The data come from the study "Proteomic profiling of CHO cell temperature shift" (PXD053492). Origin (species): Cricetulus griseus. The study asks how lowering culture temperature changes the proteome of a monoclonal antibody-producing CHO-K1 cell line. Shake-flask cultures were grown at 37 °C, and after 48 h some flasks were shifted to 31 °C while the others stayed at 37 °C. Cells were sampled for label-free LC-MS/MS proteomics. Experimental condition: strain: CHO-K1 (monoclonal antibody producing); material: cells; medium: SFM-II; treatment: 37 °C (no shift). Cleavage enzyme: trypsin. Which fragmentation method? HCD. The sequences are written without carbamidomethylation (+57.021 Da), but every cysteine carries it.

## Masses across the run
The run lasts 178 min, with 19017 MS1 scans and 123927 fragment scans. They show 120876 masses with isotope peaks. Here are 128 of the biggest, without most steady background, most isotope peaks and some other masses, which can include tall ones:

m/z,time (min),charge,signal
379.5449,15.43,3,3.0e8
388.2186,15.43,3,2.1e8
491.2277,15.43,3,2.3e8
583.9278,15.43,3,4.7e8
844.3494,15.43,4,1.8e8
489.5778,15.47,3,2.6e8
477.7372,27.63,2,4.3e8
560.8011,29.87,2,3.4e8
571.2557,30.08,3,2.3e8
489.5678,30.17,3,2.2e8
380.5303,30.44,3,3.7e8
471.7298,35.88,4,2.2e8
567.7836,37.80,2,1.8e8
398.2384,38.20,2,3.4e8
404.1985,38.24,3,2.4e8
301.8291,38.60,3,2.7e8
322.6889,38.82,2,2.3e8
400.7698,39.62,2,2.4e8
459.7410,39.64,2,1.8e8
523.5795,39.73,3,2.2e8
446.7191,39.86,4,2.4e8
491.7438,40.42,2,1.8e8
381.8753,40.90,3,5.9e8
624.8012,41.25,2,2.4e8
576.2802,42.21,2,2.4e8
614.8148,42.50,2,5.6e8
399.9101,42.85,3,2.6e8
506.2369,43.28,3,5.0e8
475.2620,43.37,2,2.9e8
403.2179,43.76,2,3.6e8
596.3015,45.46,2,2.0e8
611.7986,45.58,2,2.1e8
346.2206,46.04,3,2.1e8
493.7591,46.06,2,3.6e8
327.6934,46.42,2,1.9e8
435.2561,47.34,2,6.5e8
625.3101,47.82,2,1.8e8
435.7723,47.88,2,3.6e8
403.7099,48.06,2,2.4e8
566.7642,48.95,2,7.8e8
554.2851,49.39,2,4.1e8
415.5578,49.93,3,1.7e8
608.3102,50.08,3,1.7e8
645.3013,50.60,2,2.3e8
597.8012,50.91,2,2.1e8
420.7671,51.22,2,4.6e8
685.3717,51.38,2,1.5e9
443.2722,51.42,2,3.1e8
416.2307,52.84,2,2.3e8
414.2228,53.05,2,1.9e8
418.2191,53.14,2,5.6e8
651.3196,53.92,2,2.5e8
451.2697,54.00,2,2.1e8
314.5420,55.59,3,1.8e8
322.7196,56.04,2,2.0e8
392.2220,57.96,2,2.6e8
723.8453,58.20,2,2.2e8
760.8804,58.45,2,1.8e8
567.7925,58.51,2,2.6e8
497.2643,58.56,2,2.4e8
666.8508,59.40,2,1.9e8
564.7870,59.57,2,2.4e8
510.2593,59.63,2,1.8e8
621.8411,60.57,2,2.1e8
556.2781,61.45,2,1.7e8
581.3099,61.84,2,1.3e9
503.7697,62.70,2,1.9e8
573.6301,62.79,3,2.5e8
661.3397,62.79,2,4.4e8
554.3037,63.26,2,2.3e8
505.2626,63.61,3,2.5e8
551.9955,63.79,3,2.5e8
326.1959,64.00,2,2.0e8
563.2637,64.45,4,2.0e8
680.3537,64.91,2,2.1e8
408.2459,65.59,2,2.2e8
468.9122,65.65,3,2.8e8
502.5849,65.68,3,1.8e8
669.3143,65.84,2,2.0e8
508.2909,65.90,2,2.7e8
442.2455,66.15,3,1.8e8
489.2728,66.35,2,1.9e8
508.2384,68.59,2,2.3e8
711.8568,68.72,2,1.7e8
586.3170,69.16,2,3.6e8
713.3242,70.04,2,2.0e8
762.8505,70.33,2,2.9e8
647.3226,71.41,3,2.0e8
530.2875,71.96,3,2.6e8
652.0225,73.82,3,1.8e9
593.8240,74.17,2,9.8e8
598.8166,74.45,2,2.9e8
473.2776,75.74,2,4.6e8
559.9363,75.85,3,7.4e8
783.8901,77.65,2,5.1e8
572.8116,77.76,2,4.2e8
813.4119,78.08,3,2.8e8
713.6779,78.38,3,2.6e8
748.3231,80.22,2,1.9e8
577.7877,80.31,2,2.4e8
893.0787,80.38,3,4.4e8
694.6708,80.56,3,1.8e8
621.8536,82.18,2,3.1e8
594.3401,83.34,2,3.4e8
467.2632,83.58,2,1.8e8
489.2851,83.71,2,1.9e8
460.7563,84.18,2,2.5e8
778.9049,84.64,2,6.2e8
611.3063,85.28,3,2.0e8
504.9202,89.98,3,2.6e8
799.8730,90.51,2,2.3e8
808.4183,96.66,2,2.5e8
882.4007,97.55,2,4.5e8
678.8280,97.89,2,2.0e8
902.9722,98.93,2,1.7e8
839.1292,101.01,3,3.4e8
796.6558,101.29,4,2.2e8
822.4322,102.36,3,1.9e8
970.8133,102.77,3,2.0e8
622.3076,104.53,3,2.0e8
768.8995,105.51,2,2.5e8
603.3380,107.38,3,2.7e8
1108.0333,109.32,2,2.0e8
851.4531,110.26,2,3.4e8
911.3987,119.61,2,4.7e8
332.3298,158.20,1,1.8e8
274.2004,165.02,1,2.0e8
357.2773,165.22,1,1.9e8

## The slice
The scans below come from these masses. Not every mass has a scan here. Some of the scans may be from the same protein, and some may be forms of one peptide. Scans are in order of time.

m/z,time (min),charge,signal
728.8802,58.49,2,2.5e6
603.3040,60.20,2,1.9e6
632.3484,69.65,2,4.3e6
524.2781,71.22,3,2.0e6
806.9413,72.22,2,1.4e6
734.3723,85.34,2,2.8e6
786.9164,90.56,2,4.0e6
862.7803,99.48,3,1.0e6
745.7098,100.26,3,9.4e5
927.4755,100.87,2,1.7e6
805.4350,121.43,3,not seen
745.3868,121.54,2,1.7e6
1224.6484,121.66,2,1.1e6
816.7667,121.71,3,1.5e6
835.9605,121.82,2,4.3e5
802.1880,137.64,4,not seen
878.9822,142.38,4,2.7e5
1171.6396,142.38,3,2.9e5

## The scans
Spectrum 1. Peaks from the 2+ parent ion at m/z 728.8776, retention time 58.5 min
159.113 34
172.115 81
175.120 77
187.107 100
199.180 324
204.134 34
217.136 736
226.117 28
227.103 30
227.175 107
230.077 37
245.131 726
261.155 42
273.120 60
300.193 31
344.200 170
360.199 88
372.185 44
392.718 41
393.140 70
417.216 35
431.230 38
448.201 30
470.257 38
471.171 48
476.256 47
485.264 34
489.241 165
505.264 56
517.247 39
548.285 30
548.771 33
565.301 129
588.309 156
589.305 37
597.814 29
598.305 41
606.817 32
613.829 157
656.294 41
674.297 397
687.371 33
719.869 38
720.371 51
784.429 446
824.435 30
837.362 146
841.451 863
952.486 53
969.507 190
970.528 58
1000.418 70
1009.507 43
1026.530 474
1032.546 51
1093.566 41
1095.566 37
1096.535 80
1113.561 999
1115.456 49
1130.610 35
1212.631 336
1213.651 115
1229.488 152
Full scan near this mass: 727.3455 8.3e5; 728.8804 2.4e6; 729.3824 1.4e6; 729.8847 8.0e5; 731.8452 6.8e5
Potential peptides:
#1 MLVSGQGPVVENAR (very strong)
Source protein: Haloacid dehalogenase-like hydrolase domain-containing 5 isoform X3 (Hdhd5, A0A9J7GFF1)
Peak annotations:
159.113 34 VS-CO internal
172.115 81 none
175.120 77 y_1
187.107 100 VS internal
199.180 324 none
204.134 34 none
217.136 736 a_2
226.117 28 none
227.103 30 none
227.175 107 none
230.077 37 none
245.131 726 b_2
261.155 42 none
273.120 60 SGQ internal
300.193 31 LVS internal
344.200 170 b_3
360.199 88 y_3
372.185 44 VSGQ internal
392.718 41 y_7^2+
393.140 70 none
417.216 35 none
431.230 38 b_4
448.201 30 none
470.257 38 none
471.171 48 none
476.256 47 y_9-H2O^2+
485.264 34 none
489.241 165 y_4
505.264 56 none
517.247 39 none
548.285 30 y_11-H2O^2+
548.771 33 y_11-NH3^2+
565.301 129 none
588.309 156 y_5
589.305 37 none
597.814 29 y_12-H2O^2+
598.305 41 b_6-H2O
606.817 32 y_12^2+
613.829 157 none
656.294 41 none
674.297 397 none
687.371 33 y_6
719.869 38 precursor-H2O^2+
720.371 51 precursor-NH3^2+
784.429 446 y_7
824.435 30 none
837.362 146 none
841.451 863 y_8
952.486 53 y_9-NH3
969.507 190 y_9
970.528 58 none
1000.418 70 none
1009.507 43 y_10-NH3
1026.530 474 y_10
1032.546 51 none
1093.566 41 none
1095.566 37 none
1096.535 80 y_11-NH3
1113.561 999 y_11
1115.456 49 none
1130.610 35 none
1212.631 336 y_12
1213.651 115 none
1229.488 152 none
Probable co-eluting peptide: IINDYYPEEDGK/2 at m/z 728.33, with y_2 204.134, b_2 227.175, y_4 448.201, y_6 674.297, y_7 837.362, y_8 1000.418, y_9 1115.456, y_10 1229.488

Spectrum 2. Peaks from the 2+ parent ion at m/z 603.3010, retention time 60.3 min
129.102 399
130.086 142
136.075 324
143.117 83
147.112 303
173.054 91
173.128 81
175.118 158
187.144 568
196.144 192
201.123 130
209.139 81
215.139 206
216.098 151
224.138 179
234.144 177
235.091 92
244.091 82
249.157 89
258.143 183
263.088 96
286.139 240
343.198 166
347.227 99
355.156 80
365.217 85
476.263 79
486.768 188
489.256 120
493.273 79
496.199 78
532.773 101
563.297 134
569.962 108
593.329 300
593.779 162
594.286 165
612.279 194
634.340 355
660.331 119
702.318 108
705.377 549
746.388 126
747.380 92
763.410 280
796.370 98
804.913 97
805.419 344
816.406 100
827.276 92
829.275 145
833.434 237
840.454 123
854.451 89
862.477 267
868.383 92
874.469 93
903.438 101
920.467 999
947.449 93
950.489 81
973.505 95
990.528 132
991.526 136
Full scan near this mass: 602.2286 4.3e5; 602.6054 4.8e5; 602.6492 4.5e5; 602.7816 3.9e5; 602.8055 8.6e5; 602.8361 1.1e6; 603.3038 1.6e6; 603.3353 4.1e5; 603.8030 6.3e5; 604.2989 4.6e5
Potential peptides:
#1 DGISQAASEISK (very strong)
Source protein: La-related protein 7 (Larp7, A0A061IM88)
Peak annotations:
129.102 399 y_1-H2O
130.086 142 y_1-NH3
136.075 324 none
143.117 83 none
147.112 303 y_1
173.054 91 b_2
173.128 81 none
175.118 158 none
187.144 568 none
196.144 192 none
201.123 130 none
209.139 81 none
215.139 206 none
216.098 151 none
224.138 179 none
234.144 177 y_2
235.091 92 none
244.091 82 none
249.157 89 none
258.143 183 a_3
263.088 96 none
286.139 240 b_3
343.198 166 none
347.227 99 y_3
355.156 80 b_4-H2O
365.217 85 none
476.263 79 none
486.768 188 none
489.256 120 none
493.273 79 none
496.199 78 none
532.773 101 none
563.297 134 y_5
569.962 108 none
593.329 300 none
593.779 162 none
594.286 165 none
612.279 194 none
634.340 355 y_6
660.331 119 none
702.318 108 none
705.377 549 y_7
746.388 126 none
747.380 92 none
763.410 280 none
796.370 98 none
804.913 97 none
805.419 344 none
816.406 100 y_8-NH3
827.276 92 none
829.275 145 none
833.434 237 y_8
840.454 123 none
854.451 89 none
862.477 267 none
868.383 92 none
874.469 93 none
903.438 101 y_9-NH3
920.467 999 y_9
947.449 93 none
950.489 81 none
973.505 95 none
990.528 132 none
991.526 136 none
Probable co-eluting peptide: TLQVQAAQFAK/2 at m/z 602.84, with b_2 215.139, b_3 343.198, y_3 365.217, y_4 493.273, y_7 763.410, b_8 840.454, y_8 862.477, y_9 990.528

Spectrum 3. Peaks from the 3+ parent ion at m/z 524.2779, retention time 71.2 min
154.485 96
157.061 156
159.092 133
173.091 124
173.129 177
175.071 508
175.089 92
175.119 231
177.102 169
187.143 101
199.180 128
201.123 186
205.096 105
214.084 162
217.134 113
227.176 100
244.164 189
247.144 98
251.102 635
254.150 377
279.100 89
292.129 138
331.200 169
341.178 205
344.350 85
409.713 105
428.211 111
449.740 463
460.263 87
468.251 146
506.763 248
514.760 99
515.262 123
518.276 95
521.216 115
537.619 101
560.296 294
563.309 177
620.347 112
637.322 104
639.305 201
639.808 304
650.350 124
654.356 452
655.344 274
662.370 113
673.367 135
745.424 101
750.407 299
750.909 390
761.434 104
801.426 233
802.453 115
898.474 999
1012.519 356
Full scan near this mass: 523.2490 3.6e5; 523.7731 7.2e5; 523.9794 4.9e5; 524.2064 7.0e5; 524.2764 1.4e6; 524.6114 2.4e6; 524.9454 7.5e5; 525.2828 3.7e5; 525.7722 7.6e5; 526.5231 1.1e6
Potential peptides:
#1 SSGTLLNPFSVHSPK (very strong)
Source protein: DNA polymerase (H671_xg20590, A0A061HZJ2)
Peak annotations:
154.485 96 none
157.061 156 b_2-H2O
159.092 133 none
173.091 124 none
173.129 177 none
175.071 508 b_2
175.089 92 none
175.119 231 none
177.102 169 none
187.143 101 none
199.180 128 LL-CO internal
201.123 186 none
205.096 105 none
214.084 162 b_3-H2O
217.134 113 none
227.176 100 LL internal
244.164 189 y_2
247.144 98 none
251.102 635 none
254.150 377 none
279.100 89 none
292.129 138 none
331.200 169 y_3
341.178 205 none
344.350 85 none
409.713 105 none
428.211 111 b_5-H2O
449.740 463 y_8^2+
460.263 87 none
468.251 146 y_4
506.763 248 y_9^2+
514.760 99 none
515.262 123 none
518.276 95 precursor-H2O^3+
521.216 115 none
537.619 101 none
560.296 294 none
563.309 177 y_10^2+
620.347 112 none
637.322 104 y_6-NH3
639.305 201 none
639.808 304 none
650.350 124 none
654.356 452 y_6
655.344 274 b_7-H2O
662.370 113 none
673.367 135 none
745.424 101 none
750.407 299 none
750.909 390 none
761.434 104 none
801.426 233 y_7
802.453 115 none
898.474 999 y_8
1012.519 356 y_9

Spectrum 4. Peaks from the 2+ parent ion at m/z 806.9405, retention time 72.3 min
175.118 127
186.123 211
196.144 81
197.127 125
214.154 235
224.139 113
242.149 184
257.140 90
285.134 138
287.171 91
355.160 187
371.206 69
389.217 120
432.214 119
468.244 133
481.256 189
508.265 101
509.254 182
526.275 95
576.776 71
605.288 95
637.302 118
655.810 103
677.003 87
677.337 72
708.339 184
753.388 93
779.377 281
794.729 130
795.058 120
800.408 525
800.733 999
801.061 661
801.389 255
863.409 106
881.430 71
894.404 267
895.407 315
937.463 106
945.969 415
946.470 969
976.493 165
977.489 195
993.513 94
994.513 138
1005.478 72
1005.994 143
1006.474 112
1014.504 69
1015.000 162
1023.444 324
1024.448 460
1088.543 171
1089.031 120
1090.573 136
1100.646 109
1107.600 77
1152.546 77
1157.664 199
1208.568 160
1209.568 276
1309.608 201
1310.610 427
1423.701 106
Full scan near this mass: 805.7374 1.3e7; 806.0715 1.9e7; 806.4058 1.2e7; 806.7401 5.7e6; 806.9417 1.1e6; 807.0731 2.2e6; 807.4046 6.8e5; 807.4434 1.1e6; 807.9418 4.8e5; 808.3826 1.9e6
Potential peptides:
#1 VNNQGPQFVNGVIVK (weak)
Source protein: La-related protein 7 (Larp7, A0A061IM88), if the peptide is right
Peak annotations:
175.118 127 none
186.123 211 a_2
196.144 81 none
197.127 125 none
214.154 235 none
224.139 113 none
242.149 184 none
257.140 90 none
285.134 138 none
287.171 91 none
355.160 187 none
371.206 69 none
389.217 120 none
432.214 119 none
468.244 133 none
481.256 189 none
508.265 101 none
509.254 182 none
526.275 95 none
576.776 71 none
605.288 95 none
637.302 118 none
655.810 103 none
677.003 87 none
677.337 72 none
708.339 184 none
753.388 93 none
779.377 281 none
794.729 130 none
795.058 120 none
800.408 525 none
800.733 999 none
801.061 661 none
801.389 255 none
863.409 106 none
881.430 71 none
894.404 267 none
895.407 315 none
937.463 106 none
945.969 415 none
946.470 969 none
976.493 165 none
977.489 195 none
993.513 94 none
994.513 138 none
1005.478 72 none
1005.994 143 none
1006.474 112 none
1014.504 69 none
1015.000 162 none
1023.444 324 none
1024.448 460 none
1088.543 171 none
1089.031 120 none
1090.573 136 none
1100.646 109 y_10
1107.600 77 none
1152.546 77 none
1157.664 199 y_11
1208.568 160 none
1209.568 276 none
1309.608 201 none
1310.610 427 none
1423.701 106 none
Probable co-eluting peptide: QLFHPEQLITGKEDAANNYAR/3 at m/z 805.74, with y_1 175.118, b_2 242.149, b_3 389.217, b_4 526.275, y_5 637.302, y_6 708.339, y_7 779.377, y_8 894.404, b_8 993.513, y_9 1023.444, y_11 1208.568, y_12 1309.608

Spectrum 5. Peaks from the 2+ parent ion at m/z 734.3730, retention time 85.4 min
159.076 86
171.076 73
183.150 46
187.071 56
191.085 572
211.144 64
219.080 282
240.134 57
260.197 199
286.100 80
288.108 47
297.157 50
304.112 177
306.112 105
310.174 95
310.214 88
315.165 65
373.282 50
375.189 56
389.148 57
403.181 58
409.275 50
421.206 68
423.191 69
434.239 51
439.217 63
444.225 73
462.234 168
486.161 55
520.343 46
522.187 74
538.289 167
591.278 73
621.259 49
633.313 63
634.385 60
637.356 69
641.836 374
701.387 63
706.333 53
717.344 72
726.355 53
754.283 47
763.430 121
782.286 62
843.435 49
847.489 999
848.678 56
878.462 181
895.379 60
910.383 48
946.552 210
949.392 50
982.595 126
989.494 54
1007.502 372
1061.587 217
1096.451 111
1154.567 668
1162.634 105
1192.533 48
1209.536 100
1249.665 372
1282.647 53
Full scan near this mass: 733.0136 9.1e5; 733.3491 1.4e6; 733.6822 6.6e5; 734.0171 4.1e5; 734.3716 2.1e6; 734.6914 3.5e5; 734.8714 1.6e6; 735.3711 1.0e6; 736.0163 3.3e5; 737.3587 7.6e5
Potential peptides:
#1 SMSTDVPLVVEYK (very strong)
Source protein: Proliferating cell nuclear antigen (PCNA, P57761)
Peak annotations:
159.076 86 none
171.076 73 none
183.150 46 PL-CO internal
187.071 56 none
191.085 572 a_2
211.144 64 PL internal
219.080 282 b_2
240.134 57 none
260.197 199 none
286.100 80 STD-H2O internal
288.108 47 none
297.157 50 none
304.112 177 STD internal
306.112 105 b_3
310.174 95 y_2
310.214 88 VPL internal
315.165 65 none
373.282 50 none
375.189 56 none
389.148 57 b_4-H2O
403.181 58 STDV internal
409.275 50 none
421.206 68 y_3-H2O
423.191 69 none
434.239 51 none
439.217 63 y_3
444.225 73 none
462.234 168 none
486.161 55 none
520.343 46 none
522.187 74 b_5
538.289 167 y_4
591.278 73 none
621.259 49 b_6
633.313 63 none
634.385 60 none
637.356 69 y_5
641.836 374 none
701.387 63 PLVVEY internal
706.333 53 none
717.344 72 none
726.355 53 none
754.283 47 none
763.430 121 none
782.286 62 none
843.435 49 none
847.489 999 y_7
848.678 56 none
878.462 181 none
895.379 60 none
910.383 48 none
946.552 210 y_8
949.392 50 none
982.595 126 none
989.494 54 none
1007.502 372 none
1061.587 217 y_9
1096.451 111 none
1154.567 668 none
1162.634 105 y_10
1192.533 48 none
1209.536 100 none
1249.665 372 y_11
1282.647 53 none

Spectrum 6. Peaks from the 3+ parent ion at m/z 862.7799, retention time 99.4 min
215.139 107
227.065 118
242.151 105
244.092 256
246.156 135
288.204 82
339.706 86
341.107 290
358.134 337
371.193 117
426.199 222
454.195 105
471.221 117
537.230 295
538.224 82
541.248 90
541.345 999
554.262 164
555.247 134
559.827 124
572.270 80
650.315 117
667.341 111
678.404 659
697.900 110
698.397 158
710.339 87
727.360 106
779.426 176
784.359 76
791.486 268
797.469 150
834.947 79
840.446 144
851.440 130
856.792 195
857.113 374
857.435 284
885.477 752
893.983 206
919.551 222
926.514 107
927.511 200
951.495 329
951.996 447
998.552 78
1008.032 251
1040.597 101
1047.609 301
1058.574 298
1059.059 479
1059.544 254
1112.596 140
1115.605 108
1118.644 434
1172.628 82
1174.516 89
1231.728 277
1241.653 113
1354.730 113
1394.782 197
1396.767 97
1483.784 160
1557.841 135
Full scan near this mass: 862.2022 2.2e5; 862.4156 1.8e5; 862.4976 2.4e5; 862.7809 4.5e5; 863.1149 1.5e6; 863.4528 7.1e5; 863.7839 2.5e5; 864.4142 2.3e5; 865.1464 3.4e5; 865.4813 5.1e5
Potential peptides:
#1 QDNLTIDTQYYLAQQIHPVVAR (very strong)
Source protein: DNA polymerase (H671_xg20590, A0A061HZJ2)
Peak annotations:
215.139 107 LT internal
227.065 118 b_2-NH3
242.151 105 none
244.092 256 b_2
246.156 135 y_2
288.204 82 none
339.706 86 y_6^2+
341.107 290 b_3-NH3
358.134 337 b_3
371.193 117 none
426.199 222 none
454.195 105 b_4-NH3
471.221 117 b_4
537.230 295 none
538.224 82 none
541.248 90 none
541.345 999 y_5
554.262 164 b_5-H2O
555.247 134 b_5-NH3
559.827 124 y_10^2+
572.270 80 b_5
650.315 117 none
667.341 111 b_6-H2O
678.404 659 y_6
697.900 110 y_12^2+
698.397 158 y_12^2+ M+1
710.339 87 none
727.360 106 none
779.426 176 y_13^2+
784.359 76 none
791.486 268 y_7
797.469 150 none
834.947 79 y_14-NH3^2+
840.446 144 none
851.440 130 none
856.792 195 precursor-H2O^3+
857.113 374 precursor-NH3^3+
857.435 284 none
885.477 752 y_15-NH3^2+
893.983 206 y_15^2+
919.551 222 y_8
926.514 107 none
927.511 200 none
951.495 329 y_16^2+
951.996 447 y_16^2+ M+1
998.552 78 none
1008.032 251 y_17^2+
1040.597 101 none
1047.609 301 y_9
1058.574 298 y_18^2+
1059.059 479 none
1059.544 254 none
1112.596 140 none
1115.605 108 none
1118.644 434 y_10
1172.628 82 none
1174.516 89 b_10-H2O
1231.728 277 y_11
1241.653 113 none
1354.730 113 none
1394.782 197 y_12
1396.767 97 none
1483.784 160 none
1557.841 135 y_13
Probable co-eluting peptide: IQELENLPGSLAGDLR/2 at m/z 862.96, with b_2 242.151, y_2 288.204, b_3 371.193, b_6 727.360, b_7 840.446, y_12 1241.653, y_13 1354.730, y_14 1483.784

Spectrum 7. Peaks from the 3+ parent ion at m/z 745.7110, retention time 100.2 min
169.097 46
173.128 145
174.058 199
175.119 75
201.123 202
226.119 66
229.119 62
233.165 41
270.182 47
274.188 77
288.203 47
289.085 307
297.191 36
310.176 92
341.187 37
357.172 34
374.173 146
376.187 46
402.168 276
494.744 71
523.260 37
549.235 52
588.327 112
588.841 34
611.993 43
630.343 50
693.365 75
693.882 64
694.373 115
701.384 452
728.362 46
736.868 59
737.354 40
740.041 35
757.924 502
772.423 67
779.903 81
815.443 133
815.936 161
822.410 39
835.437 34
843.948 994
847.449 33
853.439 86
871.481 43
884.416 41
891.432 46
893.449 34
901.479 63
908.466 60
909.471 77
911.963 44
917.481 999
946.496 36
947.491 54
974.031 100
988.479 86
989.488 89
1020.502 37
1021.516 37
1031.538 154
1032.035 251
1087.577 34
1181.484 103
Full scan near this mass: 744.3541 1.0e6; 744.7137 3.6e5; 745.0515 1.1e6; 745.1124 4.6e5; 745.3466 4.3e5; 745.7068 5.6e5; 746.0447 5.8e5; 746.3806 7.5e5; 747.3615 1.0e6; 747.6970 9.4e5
Potential peptides:
#1 [Acetyl]-MDLFGDLPEPERAPRPPAGK (strong)
Source protein: Integrin-linked kinase-associated serine/threonine phosphatase 2C (Ilkap, A0A8C2LJ92)
Peak annotations:
169.097 46 AP internal
173.128 145 none
174.058 199 b_1
175.119 75 none
201.123 202 DL-CO internal
226.119 66 PAG internal
229.119 62 DL internal
233.165 41 none
270.182 47 none
274.188 77 none
288.203 47 none
289.085 307 b_2
297.191 36 none
310.176 92 none
341.187 37 none
357.172 34 none
374.173 146 a_3
376.187 46 DLF internal
402.168 276 b_3
494.744 71 none
523.260 37 none
549.235 52 b_4
588.327 112 none
588.841 34 none
611.993 43 y_17^3+
630.343 50 none
693.365 75 none
693.882 64 none
694.373 115 none
701.384 452 y_13^2+
728.362 46 none
736.868 59 none
737.354 40 none
740.041 35 precursor-NH3^3+
757.924 502 y_14^2+
772.423 67 none
779.903 81 none
815.443 133 y_15^2+
815.936 161 none
822.410 39 none
835.437 34 y_16-NH3^2+
843.948 994 y_16^2+
847.449 33 none
853.439 86 none
871.481 43 none
884.416 41 none
891.432 46 none
893.449 34 none
901.479 63 none
908.466 60 none
909.471 77 none
911.963 44 none
917.481 999 y_17^2+
946.496 36 none
947.491 54 none
974.031 100 y_18^2+
988.479 86 none
989.488 89 none
1020.502 37 none
1021.516 37 none
1031.538 154 y_19^2+
1032.035 251 y_19^2+ M+1
1087.577 34 none
1181.484 103 none

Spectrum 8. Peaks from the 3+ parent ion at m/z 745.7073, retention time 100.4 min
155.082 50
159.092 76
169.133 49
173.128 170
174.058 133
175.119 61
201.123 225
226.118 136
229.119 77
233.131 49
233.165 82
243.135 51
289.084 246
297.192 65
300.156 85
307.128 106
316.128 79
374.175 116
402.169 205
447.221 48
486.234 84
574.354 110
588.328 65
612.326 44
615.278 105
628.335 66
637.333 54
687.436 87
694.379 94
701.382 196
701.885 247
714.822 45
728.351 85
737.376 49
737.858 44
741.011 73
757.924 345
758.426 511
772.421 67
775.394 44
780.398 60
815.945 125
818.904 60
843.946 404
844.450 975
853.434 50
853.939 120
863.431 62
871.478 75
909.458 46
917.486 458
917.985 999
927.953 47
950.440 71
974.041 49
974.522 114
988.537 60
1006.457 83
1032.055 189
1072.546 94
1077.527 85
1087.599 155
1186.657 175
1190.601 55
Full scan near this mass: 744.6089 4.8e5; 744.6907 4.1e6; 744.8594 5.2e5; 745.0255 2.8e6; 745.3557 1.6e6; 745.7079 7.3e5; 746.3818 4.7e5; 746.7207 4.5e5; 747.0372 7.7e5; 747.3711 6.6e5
Same precursor as scan 7 and at about the same time. Recurring here: scan 7's b_1, b_2, b_3, y_13^2+, y_14^2+, y_16^2+ and y_17^2+.
Potential peptides:
#1 [Acetyl]-MDLFGDLPEPERAPRPPAGK (strong)
Source protein: Integrin-linked kinase-associated serine/threonine phosphatase 2C (Ilkap, A0A8C2LJ92)
Peak annotations:
155.082 50 none
159.092 76 none
169.133 49 none
173.128 170 none
174.058 133 b_1
175.119 61 none
201.123 225 none
226.118 136 PAG internal
229.119 77 none
233.131 49 none
233.165 82 none
243.135 51 none
289.084 246 b_2
297.192 65 none
300.156 85 none
307.128 106 none
316.128 79 none
374.175 116 a_3
402.169 205 b_3
447.221 48 none
486.234 84 none
574.354 110 none
588.328 65 y_11^2+
612.326 44 none
615.278 105 none
628.335 66 none
637.333 54 none
687.436 87 none
694.379 94 none
701.382 196 y_13^2+
701.885 247 y_13^2+ M+1
714.822 45 none
728.351 85 none
737.376 49 none
737.858 44 none
741.011 73 none
757.924 345 y_14^2+
758.426 511 y_14^2+ M+1
772.421 67 none
775.394 44 none
780.398 60 none
815.945 125 none
818.904 60 none
843.946 404 y_16^2+
844.450 975 none
853.434 50 none
853.939 120 none
863.431 62 none
871.478 75 none
909.458 46 none
917.486 458 y_17^2+
917.985 999 y_17^2+ M+1
927.953 47 none
950.440 71 none
974.041 49 none
974.522 114 none
988.537 60 none
1006.457 83 none
1032.055 189 none
1072.546 94 none
1077.527 85 none
1087.599 155 none
1186.657 175 none
1190.601 55 none

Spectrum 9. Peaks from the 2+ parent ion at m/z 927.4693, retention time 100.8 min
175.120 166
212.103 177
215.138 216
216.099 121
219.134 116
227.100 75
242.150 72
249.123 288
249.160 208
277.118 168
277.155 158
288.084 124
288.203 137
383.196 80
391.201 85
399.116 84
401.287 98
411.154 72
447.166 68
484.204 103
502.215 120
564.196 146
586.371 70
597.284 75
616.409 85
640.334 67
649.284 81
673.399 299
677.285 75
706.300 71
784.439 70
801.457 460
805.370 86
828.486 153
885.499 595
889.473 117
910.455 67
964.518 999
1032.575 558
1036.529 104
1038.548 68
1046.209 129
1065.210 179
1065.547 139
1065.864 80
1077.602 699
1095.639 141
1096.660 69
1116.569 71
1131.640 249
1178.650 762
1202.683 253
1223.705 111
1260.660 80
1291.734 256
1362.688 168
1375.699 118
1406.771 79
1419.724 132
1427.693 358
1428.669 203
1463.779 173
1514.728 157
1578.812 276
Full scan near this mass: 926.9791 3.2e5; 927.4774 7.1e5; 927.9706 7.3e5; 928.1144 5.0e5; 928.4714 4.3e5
Potential peptides:
#1 FQDGDITLYQSNAILR (very strong)
Source protein: Glutathione S-transferase (A0A8C2QI34)
Peak annotations:
175.120 166 y_1
212.103 177 none
215.138 216 none
216.099 121 none
219.134 116 none
227.100 75 none
242.150 72 none
249.123 288 none
249.160 208 none
277.118 168 none
277.155 158 none
288.084 124 DGD internal
288.203 137 y_2
383.196 80 none
391.201 85 none
399.116 84 none
401.287 98 y_3
411.154 72 none
447.166 68 none
484.204 103 none
502.215 120 none
564.196 146 none
586.371 70 y_5
597.284 75 none
616.409 85 none
640.334 67 none
649.284 81 none
673.399 299 y_6
677.285 75 none
706.300 71 none
784.439 70 none
801.457 460 y_7
805.370 86 none
828.486 153 none
885.499 595 none
889.473 117 none
910.455 67 none
964.518 999 y_8
1032.575 558 none
1036.529 104 none
1038.548 68 none
1046.209 129 none
1065.210 179 none
1065.547 139 none
1065.864 80 none
1077.602 699 y_9
1095.639 141 none
1096.660 69 none
1116.569 71 none
1131.640 249 none
1178.650 762 y_10
1202.683 253 none
1223.705 111 none
1260.660 80 none
1291.734 256 y_11
1362.688 168 none
1375.699 118 none
1406.771 79 y_12
1419.724 132 none
1427.693 358 none
1428.669 203 none
1463.779 173 y_13
1514.728 157 none
1578.812 276 y_14

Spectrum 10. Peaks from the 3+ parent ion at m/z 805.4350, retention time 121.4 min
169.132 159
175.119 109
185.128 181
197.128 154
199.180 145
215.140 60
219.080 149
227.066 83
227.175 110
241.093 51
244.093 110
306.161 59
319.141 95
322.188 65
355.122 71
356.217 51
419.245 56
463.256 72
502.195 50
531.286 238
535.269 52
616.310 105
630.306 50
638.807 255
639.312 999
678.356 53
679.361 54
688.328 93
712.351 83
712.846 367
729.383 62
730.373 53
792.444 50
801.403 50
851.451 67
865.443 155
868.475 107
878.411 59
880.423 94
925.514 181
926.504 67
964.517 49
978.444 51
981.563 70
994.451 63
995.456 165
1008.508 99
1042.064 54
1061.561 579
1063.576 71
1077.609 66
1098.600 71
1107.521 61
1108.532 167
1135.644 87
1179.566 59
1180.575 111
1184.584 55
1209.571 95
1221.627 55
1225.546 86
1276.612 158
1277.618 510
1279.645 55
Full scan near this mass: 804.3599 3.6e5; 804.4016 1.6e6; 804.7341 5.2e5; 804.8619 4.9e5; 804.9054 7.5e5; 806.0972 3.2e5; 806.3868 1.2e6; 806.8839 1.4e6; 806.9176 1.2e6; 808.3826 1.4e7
Potential peptides:
#1 LIEIGENVLNGSIPVSQFEINK at M+1 (moderate)
#2 LIEIGENVLN[Deamidated]GSIPVSQFEINK (very weak)
The 1 Da shift has two readings: isotope or deamidation.
Source protein: DNA polymerase (H671_xg20590, A0A061HZJ2)
Peak annotations (first sequence):
169.132 159 none
175.119 109 none
185.128 181 none
197.128 154 none
199.180 145 a_2
215.140 60 none
219.080 149 none
227.066 83 none
227.175 110 b_2
241.093 51 none
244.093 110 none
306.161 59 none
319.141 95 none
322.188 65 none
355.122 71 none
356.217 51 b_3
419.245 56 none
463.256 72 none
502.195 50 none
531.286 238 y_9^2+
535.269 52 none
616.310 105 none
630.306 50 none
638.807 255 none
639.312 999 none
678.356 53 none
679.361 54 none
688.328 93 PVSQFE internal
712.351 83 none
712.846 367 none
729.383 62 none
730.373 53 none
792.444 50 none
801.403 50 none
851.451 67 b_8-NH3
865.443 155 y_7
868.475 107 b_8
878.411 59 none
880.423 94 none
925.514 181 none
926.504 67 none
964.517 49 y_8
978.444 51 none
981.563 70 b_9
994.451 63 none
995.456 165 none
1008.508 99 none
1042.064 54 none
1061.561 579 y_9
1063.576 71 none
1077.609 66 none
1098.600 71 none
1107.521 61 none
1108.532 167 none
1135.644 87 none
1179.566 59 none
1180.575 111 none
1184.584 55 none
1209.571 95 none
1221.627 55 none
1225.546 86 none
1276.612 158 none
1277.618 510 none
1279.645 55 none

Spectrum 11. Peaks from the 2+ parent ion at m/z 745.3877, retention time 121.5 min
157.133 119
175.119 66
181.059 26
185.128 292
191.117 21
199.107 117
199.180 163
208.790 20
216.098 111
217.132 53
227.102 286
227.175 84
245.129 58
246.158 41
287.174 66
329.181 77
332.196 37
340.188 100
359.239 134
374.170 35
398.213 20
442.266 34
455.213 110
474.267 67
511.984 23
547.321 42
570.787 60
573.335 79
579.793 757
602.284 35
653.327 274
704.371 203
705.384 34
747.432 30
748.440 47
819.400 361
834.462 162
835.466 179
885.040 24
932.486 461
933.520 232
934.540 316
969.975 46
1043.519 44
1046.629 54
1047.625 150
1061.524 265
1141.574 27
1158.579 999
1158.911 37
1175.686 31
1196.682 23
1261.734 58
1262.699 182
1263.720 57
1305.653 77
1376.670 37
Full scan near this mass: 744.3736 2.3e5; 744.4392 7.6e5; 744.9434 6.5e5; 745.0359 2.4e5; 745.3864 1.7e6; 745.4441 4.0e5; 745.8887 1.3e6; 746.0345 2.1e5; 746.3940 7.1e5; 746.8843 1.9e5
Potential peptides:
#1 LAFPELDMVDLAR (very strong)
Source protein: Haloacid dehalogenase-like hydrolase domain-containing 5 isoform X3 (Hdhd5, A0A9J7GFF1)
Peak annotations:
157.133 119 a_2
175.119 66 y_1
181.059 26 none
185.128 292 b_2
191.117 21 none
199.107 117 PE-CO internal
199.180 163 none
208.790 20 none
216.098 111 none
217.132 53 FP-CO internal
227.102 286 PE internal
227.175 84 none
245.129 58 FP internal
246.158 41 y_2
287.174 66 none
329.181 77 none
332.196 37 b_3
340.188 100 PEL internal
359.239 134 y_3
374.170 35 FPE internal
398.213 20 none
442.266 34 none
455.213 110 PELD internal
474.267 67 y_4
511.984 23 none
547.321 42 none
570.787 60 y_10-H2O^2+
573.335 79 y_5
579.793 757 y_10^2+
602.284 35 none
653.327 274 y_11^2+
704.371 203 y_6
705.384 34 none
747.432 30 none
748.440 47 none
819.400 361 y_7
834.462 162 none
835.466 179 none
885.040 24 none
932.486 461 y_8
933.520 232 none
934.540 316 none
969.975 46 none
1043.519 44 y_9-H2O
1046.629 54 none
1047.625 150 none
1061.524 265 y_9
1141.574 27 none
1158.579 999 y_10
1158.911 37 none
1175.686 31 none
1196.682 23 none
1261.734 58 none
1262.699 182 none
1263.720 57 none
1305.653 77 y_11
1376.670 37 y_12
Probable co-eluting peptide: LISQIVSSITASLR/2 at m/z 744.44, with b_2 227.175, b_4 442.266, y_5 547.321, y_7 747.432, y_8 834.462

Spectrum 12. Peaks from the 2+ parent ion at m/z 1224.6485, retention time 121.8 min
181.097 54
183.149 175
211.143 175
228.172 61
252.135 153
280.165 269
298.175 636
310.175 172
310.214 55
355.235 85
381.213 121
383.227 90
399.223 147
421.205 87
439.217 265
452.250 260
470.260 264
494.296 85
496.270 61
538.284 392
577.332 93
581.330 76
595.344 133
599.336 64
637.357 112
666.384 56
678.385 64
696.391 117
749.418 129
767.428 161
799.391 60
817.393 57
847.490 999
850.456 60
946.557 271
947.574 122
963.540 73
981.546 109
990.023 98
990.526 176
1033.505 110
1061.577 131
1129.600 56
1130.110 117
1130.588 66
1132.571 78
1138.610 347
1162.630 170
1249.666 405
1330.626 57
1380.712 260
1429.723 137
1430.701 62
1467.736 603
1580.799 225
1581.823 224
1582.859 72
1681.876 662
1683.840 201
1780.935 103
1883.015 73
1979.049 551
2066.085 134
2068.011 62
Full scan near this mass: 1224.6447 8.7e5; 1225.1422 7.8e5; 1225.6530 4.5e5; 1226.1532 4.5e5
Against scan 5, the neutral mass is about 980.55 Da heavier. Shared peaks include scan 5's y_3, y_4, y_5, y_7, y_8, y_9, y_10 and y_11.
Potential peptides:
#1 ATPLSPTVTLSMSTDVPLVVEYK (very strong)
Source protein: Proliferating cell nuclear antigen (PCNA, P57761)
Peak annotations:
181.097 54 none
183.149 175 PL-CO internal
211.143 175 PL internal
228.172 61 none
252.135 153 b_3-H2O
280.165 269 PLS-H2O internal
298.175 636 PLS internal
310.175 172 y_2
310.214 55 VPL internal
355.235 85 a_4
381.213 121 none
383.227 90 b_4
399.223 147 TPLS internal
421.205 87 y_3-H2O
439.217 265 y_3
452.250 260 b_5-H2O
470.260 264 b_5
494.296 85 none
496.270 61 none
538.284 392 y_4
577.332 93 none
581.330 76 none
595.344 133 PLSPTV internal
599.336 64 PTVTLS internal
637.357 112 y_5
666.384 56 none
678.385 64 none
696.391 117 none
749.418 129 b_8-H2O
767.428 161 b_8
799.391 60 none
817.393 57 none
847.490 999 y_7
850.456 60 b_9-H2O
946.557 271 y_8
947.574 122 none
963.540 73 b_10-H2O
981.546 109 b_10
990.023 98 y_18^2+
990.526 176 y_18^2+ M+1
1033.505 110 none
1061.577 131 y_9
1129.600 56 y_21-H2O^2+
1130.110 117 y_21-H2O^2+ M+1
1130.588 66 none
1132.571 78 none
1138.610 347 y_21^2+
1162.630 170 y_10
1249.666 405 y_11
1330.626 57 none
1380.712 260 y_12
1429.723 137 none
1430.701 62 none
1467.736 603 y_13
1580.799 225 none
1581.823 224 none
1582.859 72 none
1681.876 662 y_15
1683.840 201 none
1780.935 103 y_16
1883.015 73 none
1979.049 551 y_18
2066.085 134 y_19
2068.011 62 none

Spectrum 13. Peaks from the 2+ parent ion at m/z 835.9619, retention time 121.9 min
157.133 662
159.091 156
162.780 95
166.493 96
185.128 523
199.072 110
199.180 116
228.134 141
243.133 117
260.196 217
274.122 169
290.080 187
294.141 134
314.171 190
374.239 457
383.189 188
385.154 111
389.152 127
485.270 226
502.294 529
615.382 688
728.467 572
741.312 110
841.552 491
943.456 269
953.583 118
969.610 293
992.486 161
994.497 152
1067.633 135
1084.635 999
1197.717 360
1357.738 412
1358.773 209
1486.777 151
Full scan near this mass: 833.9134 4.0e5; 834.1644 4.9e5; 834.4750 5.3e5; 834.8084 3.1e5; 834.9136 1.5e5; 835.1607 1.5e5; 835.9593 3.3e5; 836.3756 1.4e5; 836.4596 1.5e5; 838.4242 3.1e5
Potential peptides:
#1 ALECLDQLLLQNLK (very strong)
Source protein: Condensin-2 complex subunit D3 (Ncapd3, A0A9J7FXK2)
Peak annotations:
157.133 662 a_2
159.091 156 none
162.780 95 none
166.493 96 none
185.128 523 b_2
199.072 110 none
199.180 116 none
228.134 141 NL internal
243.133 117 LE internal
260.196 217 y_2
274.122 169 CL internal
290.080 187 EC internal
294.141 134 none
314.171 190 b_3
374.239 457 y_3
383.189 188 none
385.154 111 none
389.152 127 CLD internal
485.270 226 y_4-NH3
502.294 529 y_4
615.382 688 y_5
728.467 572 y_6
741.312 110 none
841.552 491 y_7
943.456 269 b_8
953.583 118 none
969.610 293 y_8
992.486 161 none
994.497 152 none
1067.633 135 none
1084.635 999 y_9
1197.717 360 y_10
1357.738 412 y_11
1358.773 209 none
1486.777 151 y_12

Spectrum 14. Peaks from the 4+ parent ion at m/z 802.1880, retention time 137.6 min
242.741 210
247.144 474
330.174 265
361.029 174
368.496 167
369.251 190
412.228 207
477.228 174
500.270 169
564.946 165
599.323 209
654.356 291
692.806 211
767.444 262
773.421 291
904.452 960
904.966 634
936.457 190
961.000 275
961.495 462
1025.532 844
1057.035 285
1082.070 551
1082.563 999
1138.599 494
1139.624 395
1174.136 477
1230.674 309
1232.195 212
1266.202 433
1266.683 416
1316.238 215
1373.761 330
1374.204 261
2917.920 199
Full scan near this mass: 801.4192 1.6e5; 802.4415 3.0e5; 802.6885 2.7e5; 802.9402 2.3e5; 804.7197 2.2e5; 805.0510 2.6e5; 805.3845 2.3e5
Potential peptides:
#1 VFTLDVALALLELPEREVDDTVLLEHQK (strong)
Source protein: Condensin-2 complex subunit D3 (Ncapd3, A0A9J7FXK2)
Peak annotations:
242.741 210 none
247.144 474 b_2
330.174 265 none
361.029 174 none
368.496 167 none
369.251 190 ALAL internal
412.228 207 y_3
477.228 174 none
500.270 169 none
564.946 165 none
599.323 209 none
654.356 291 y_5
692.806 211 none
767.444 262 y_6
773.421 291 none
904.452 960 y_15^2+
904.966 634 none
936.457 190 none
961.000 275 y_16^2+
961.495 462 y_16^2+ M+1
1025.532 844 y_17^2+
1057.035 285 none
1082.070 551 y_18^2+
1082.563 999 y_9
1138.599 494 y_19^2+
1139.624 395 none
1174.136 477 y_20^2+
1230.674 309 y_21^2+
1232.195 212 none
1266.202 433 y_22^2+
1266.683 416 none
1316.238 215 none
1373.761 330 none
1374.204 261 none
2917.920 199 none

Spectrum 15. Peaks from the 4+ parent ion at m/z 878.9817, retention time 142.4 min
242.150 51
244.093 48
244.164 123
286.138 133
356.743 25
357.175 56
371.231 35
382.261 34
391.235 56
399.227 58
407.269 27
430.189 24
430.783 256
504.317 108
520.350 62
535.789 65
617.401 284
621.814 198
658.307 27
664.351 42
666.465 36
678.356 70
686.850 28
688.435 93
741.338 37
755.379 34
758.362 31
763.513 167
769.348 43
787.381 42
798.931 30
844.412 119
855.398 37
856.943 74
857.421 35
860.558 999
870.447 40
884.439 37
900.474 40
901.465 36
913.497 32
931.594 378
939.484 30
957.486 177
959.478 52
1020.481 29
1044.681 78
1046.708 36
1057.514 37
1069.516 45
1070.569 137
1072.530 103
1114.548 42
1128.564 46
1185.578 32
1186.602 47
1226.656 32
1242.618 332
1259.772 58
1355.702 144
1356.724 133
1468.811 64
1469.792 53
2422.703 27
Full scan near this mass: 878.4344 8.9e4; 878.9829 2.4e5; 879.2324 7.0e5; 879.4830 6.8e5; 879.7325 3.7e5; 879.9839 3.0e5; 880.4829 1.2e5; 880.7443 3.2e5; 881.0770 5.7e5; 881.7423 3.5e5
Potential peptides:
#1 AVDLSKDDLLGDILQDLNTDVSQIAPPPVLIPK (very strong)
Source protein: DNA polymerase (H671_xg20590, A0A061HZJ2)
Peak annotations:
242.150 51 LQ internal
244.093 48 QD internal
244.164 123 y_2
286.138 133 b_3
356.743 25 none
357.175 56 LQD internal
371.231 35 a_4
382.261 34 y_7^2+
391.235 56 PPPV internal
399.227 58 b_4
407.269 27 none
430.189 24 none
430.783 256 y_8^2+
504.317 108 PPPVL internal
520.350 62 PPVLI internal
535.789 65 b_10^2+
617.401 284 PPPVLI internal
621.814 198 b_12^2+
658.307 27 none
664.351 42 none
666.465 36 y_6
678.356 70 b_13^2+
686.850 28 none
688.435 93 none
741.338 37 none
755.379 34 none
758.362 31 none
763.513 167 y_7
769.348 43 none
787.381 42 none
798.931 30 b_15^2+
844.412 119 b_8
855.398 37 none
856.943 74 none
857.421 35 none
860.558 999 y_8
870.447 40 none
884.439 37 none
900.474 40 none
901.465 36 none
913.497 32 none
931.594 378 y_9
939.484 30 b_9-H2O
957.486 177 b_9
959.478 52 none
1020.481 29 none
1044.681 78 y_10
1046.708 36 none
1057.514 37 none
1069.516 45 b_20-NH3^2+
1070.569 137 b_10
1072.530 103 none
1114.548 42 none
1128.564 46 none
1185.578 32 none
1186.602 47 none
1226.656 32 none
1242.618 332 b_12
1259.772 58 y_12
1355.702 144 b_13
1356.724 133 none
1468.811 64 b_14
1469.792 53 none
2422.703 27 none

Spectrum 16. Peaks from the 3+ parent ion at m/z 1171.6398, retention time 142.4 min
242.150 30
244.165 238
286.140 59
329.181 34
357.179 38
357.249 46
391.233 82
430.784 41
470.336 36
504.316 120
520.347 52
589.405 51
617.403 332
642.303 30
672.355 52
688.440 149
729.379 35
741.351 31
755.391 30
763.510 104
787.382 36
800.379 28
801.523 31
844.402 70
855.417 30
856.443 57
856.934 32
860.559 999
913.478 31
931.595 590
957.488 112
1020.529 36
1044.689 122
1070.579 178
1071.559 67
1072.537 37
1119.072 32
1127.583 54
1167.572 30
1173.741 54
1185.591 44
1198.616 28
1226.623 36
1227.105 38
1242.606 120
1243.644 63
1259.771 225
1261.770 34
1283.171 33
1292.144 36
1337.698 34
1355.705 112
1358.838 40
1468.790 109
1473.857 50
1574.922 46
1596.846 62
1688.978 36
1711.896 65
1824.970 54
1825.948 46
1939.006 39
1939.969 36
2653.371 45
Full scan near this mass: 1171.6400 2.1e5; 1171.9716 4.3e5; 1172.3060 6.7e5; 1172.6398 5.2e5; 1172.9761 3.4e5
The same neutral mass as scan 15, at another charge and at about the same time. The peaks in common include scan 15's b_14, y_2, y_7, y_8, y_8^2+, y_9, y_10 and y_12.
Potential peptides:
#1 AVDLSKDDLLGDILQDLNTDVSQIAPPPVLIPK (very strong)
Source protein: DNA polymerase (H671_xg20590, A0A061HZJ2)
Peak annotations:
242.150 30 LQ internal
244.165 238 y_2
286.140 59 b_3
329.181 34 LNT internal
357.179 38 LQD internal
357.249 46 y_3
391.233 82 PPPV internal
430.784 41 y_8^2+
470.336 36 y_4
504.316 120 PPPVL internal
520.347 52 PPVLI internal
589.405 51 none
617.403 332 PPPVLI internal
642.303 30 none
672.355 52 none
688.440 149 none
729.379 35 b_7
741.351 31 none
755.391 30 none
763.510 104 y_7
787.382 36 none
800.379 28 none
801.523 31 none
844.402 70 b_8
855.417 30 none
856.443 57 b_16^2+
856.934 32 none
860.559 999 y_8
913.478 31 none
931.595 590 y_9
957.488 112 b_9
1020.529 36 b_19^2+
1044.689 122 y_10
1070.579 178 b_10
1071.559 67 none
1072.537 37 none
1119.072 32 b_21-NH3^2+
1127.583 54 b_11
1167.572 30 none
1173.741 54 none
1185.591 44 none
1198.616 28 none
1226.623 36 b_23-NH3^2+
1227.105 38 none
1242.606 120 b_12
1243.644 63 none
1259.771 225 y_12
1261.770 34 none
1283.171 33 b_24-NH3^2+
1292.144 36 none
1337.698 34 b_13-H2O
1355.705 112 b_13
1358.838 40 y_13
1468.790 109 b_14
1473.857 50 y_14
1574.922 46 y_15
1596.846 62 b_15
1688.978 36 y_16
1711.896 65 b_16
1824.970 54 b_17
1825.948 46 none
1939.006 39 b_18
1939.969 36 none
2653.371 45 b_25

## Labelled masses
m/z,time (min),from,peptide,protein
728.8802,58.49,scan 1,MLVSGQGPVVENAR,Hdhd5
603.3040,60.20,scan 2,DGISQAASEISK,Larp7
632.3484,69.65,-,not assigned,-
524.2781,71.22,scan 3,SSGTLLNPFSVHSPK,DNA polymerase (A0A061HZJ2)
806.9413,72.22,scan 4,VNNQGPQFVNGVIVK (uncertain),"Larp7, if the peptide is right"
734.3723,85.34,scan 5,SMSTDVPLVVEYK,PCNA
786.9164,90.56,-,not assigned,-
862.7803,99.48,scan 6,QDNLTIDTQYYLAQQIHPVVAR,DNA polymerase (A0A061HZJ2)
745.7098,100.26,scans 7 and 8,[Acetyl]-MDLFGDLPEPERAPRPPAGK,Ilkap
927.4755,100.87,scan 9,FQDGDITLYQSNAILR,Glutathione S-transferase (A0A8C2QI34)
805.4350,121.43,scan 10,LIEIGENVLNGSIPVSQFEINK at M+1 (uncertain),DNA polymerase (A0A061HZJ2)
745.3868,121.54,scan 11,LAFPELDMVDLAR,Hdhd5
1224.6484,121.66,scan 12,ATPLSPTVTLSMSTDVPLVVEYK,PCNA
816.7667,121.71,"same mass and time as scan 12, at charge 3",ATPLSPTVTLSMSTDVPLVVEYK,PCNA
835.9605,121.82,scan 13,ALECLDQLLLQNLK,Ncapd3
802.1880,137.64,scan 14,VFTLDVALALLELPEREVDDTVLLEHQK,Ncapd3
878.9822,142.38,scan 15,AVDLSKDDLLGDILQDLNTDVSQIAPPPVLIPK,DNA polymerase (A0A061HZJ2)
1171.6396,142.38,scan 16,AVDLSKDDLLGDILQDLNTDVSQIAPPPVLIPK,DNA polymerase (A0A061HZJ2)

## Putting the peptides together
- Scans 1 and 11: 2 peptides of Haloacid dehalogenase-like hydrolase domain-containing 5 isoform X3 (Hdhd5, A0A9J7GFF1). These scans cover residues 134-147 and 162-174 of its 445 residues.
- Scans 3, 6, 10, 15 and 16: 4 peptides of DNA polymerase (H671_xg20590, A0A061HZJ2). These scans cover residues 202-234, 238-252, 1169-1190 and 1254-1275 of its 1514 residues.
- Scans 5 and 12: 2 peptides of Proliferating cell nuclear antigen (PCNA, P57761). These scans cover residues 218-240 of its 261 residues.
- Scans 13 and 14: 2 peptides of Condensin-2 complex subunit D3 (Ncapd3, A0A9J7FXK2). These scans cover residues 414-441 and 637-650 of its 1491 residues.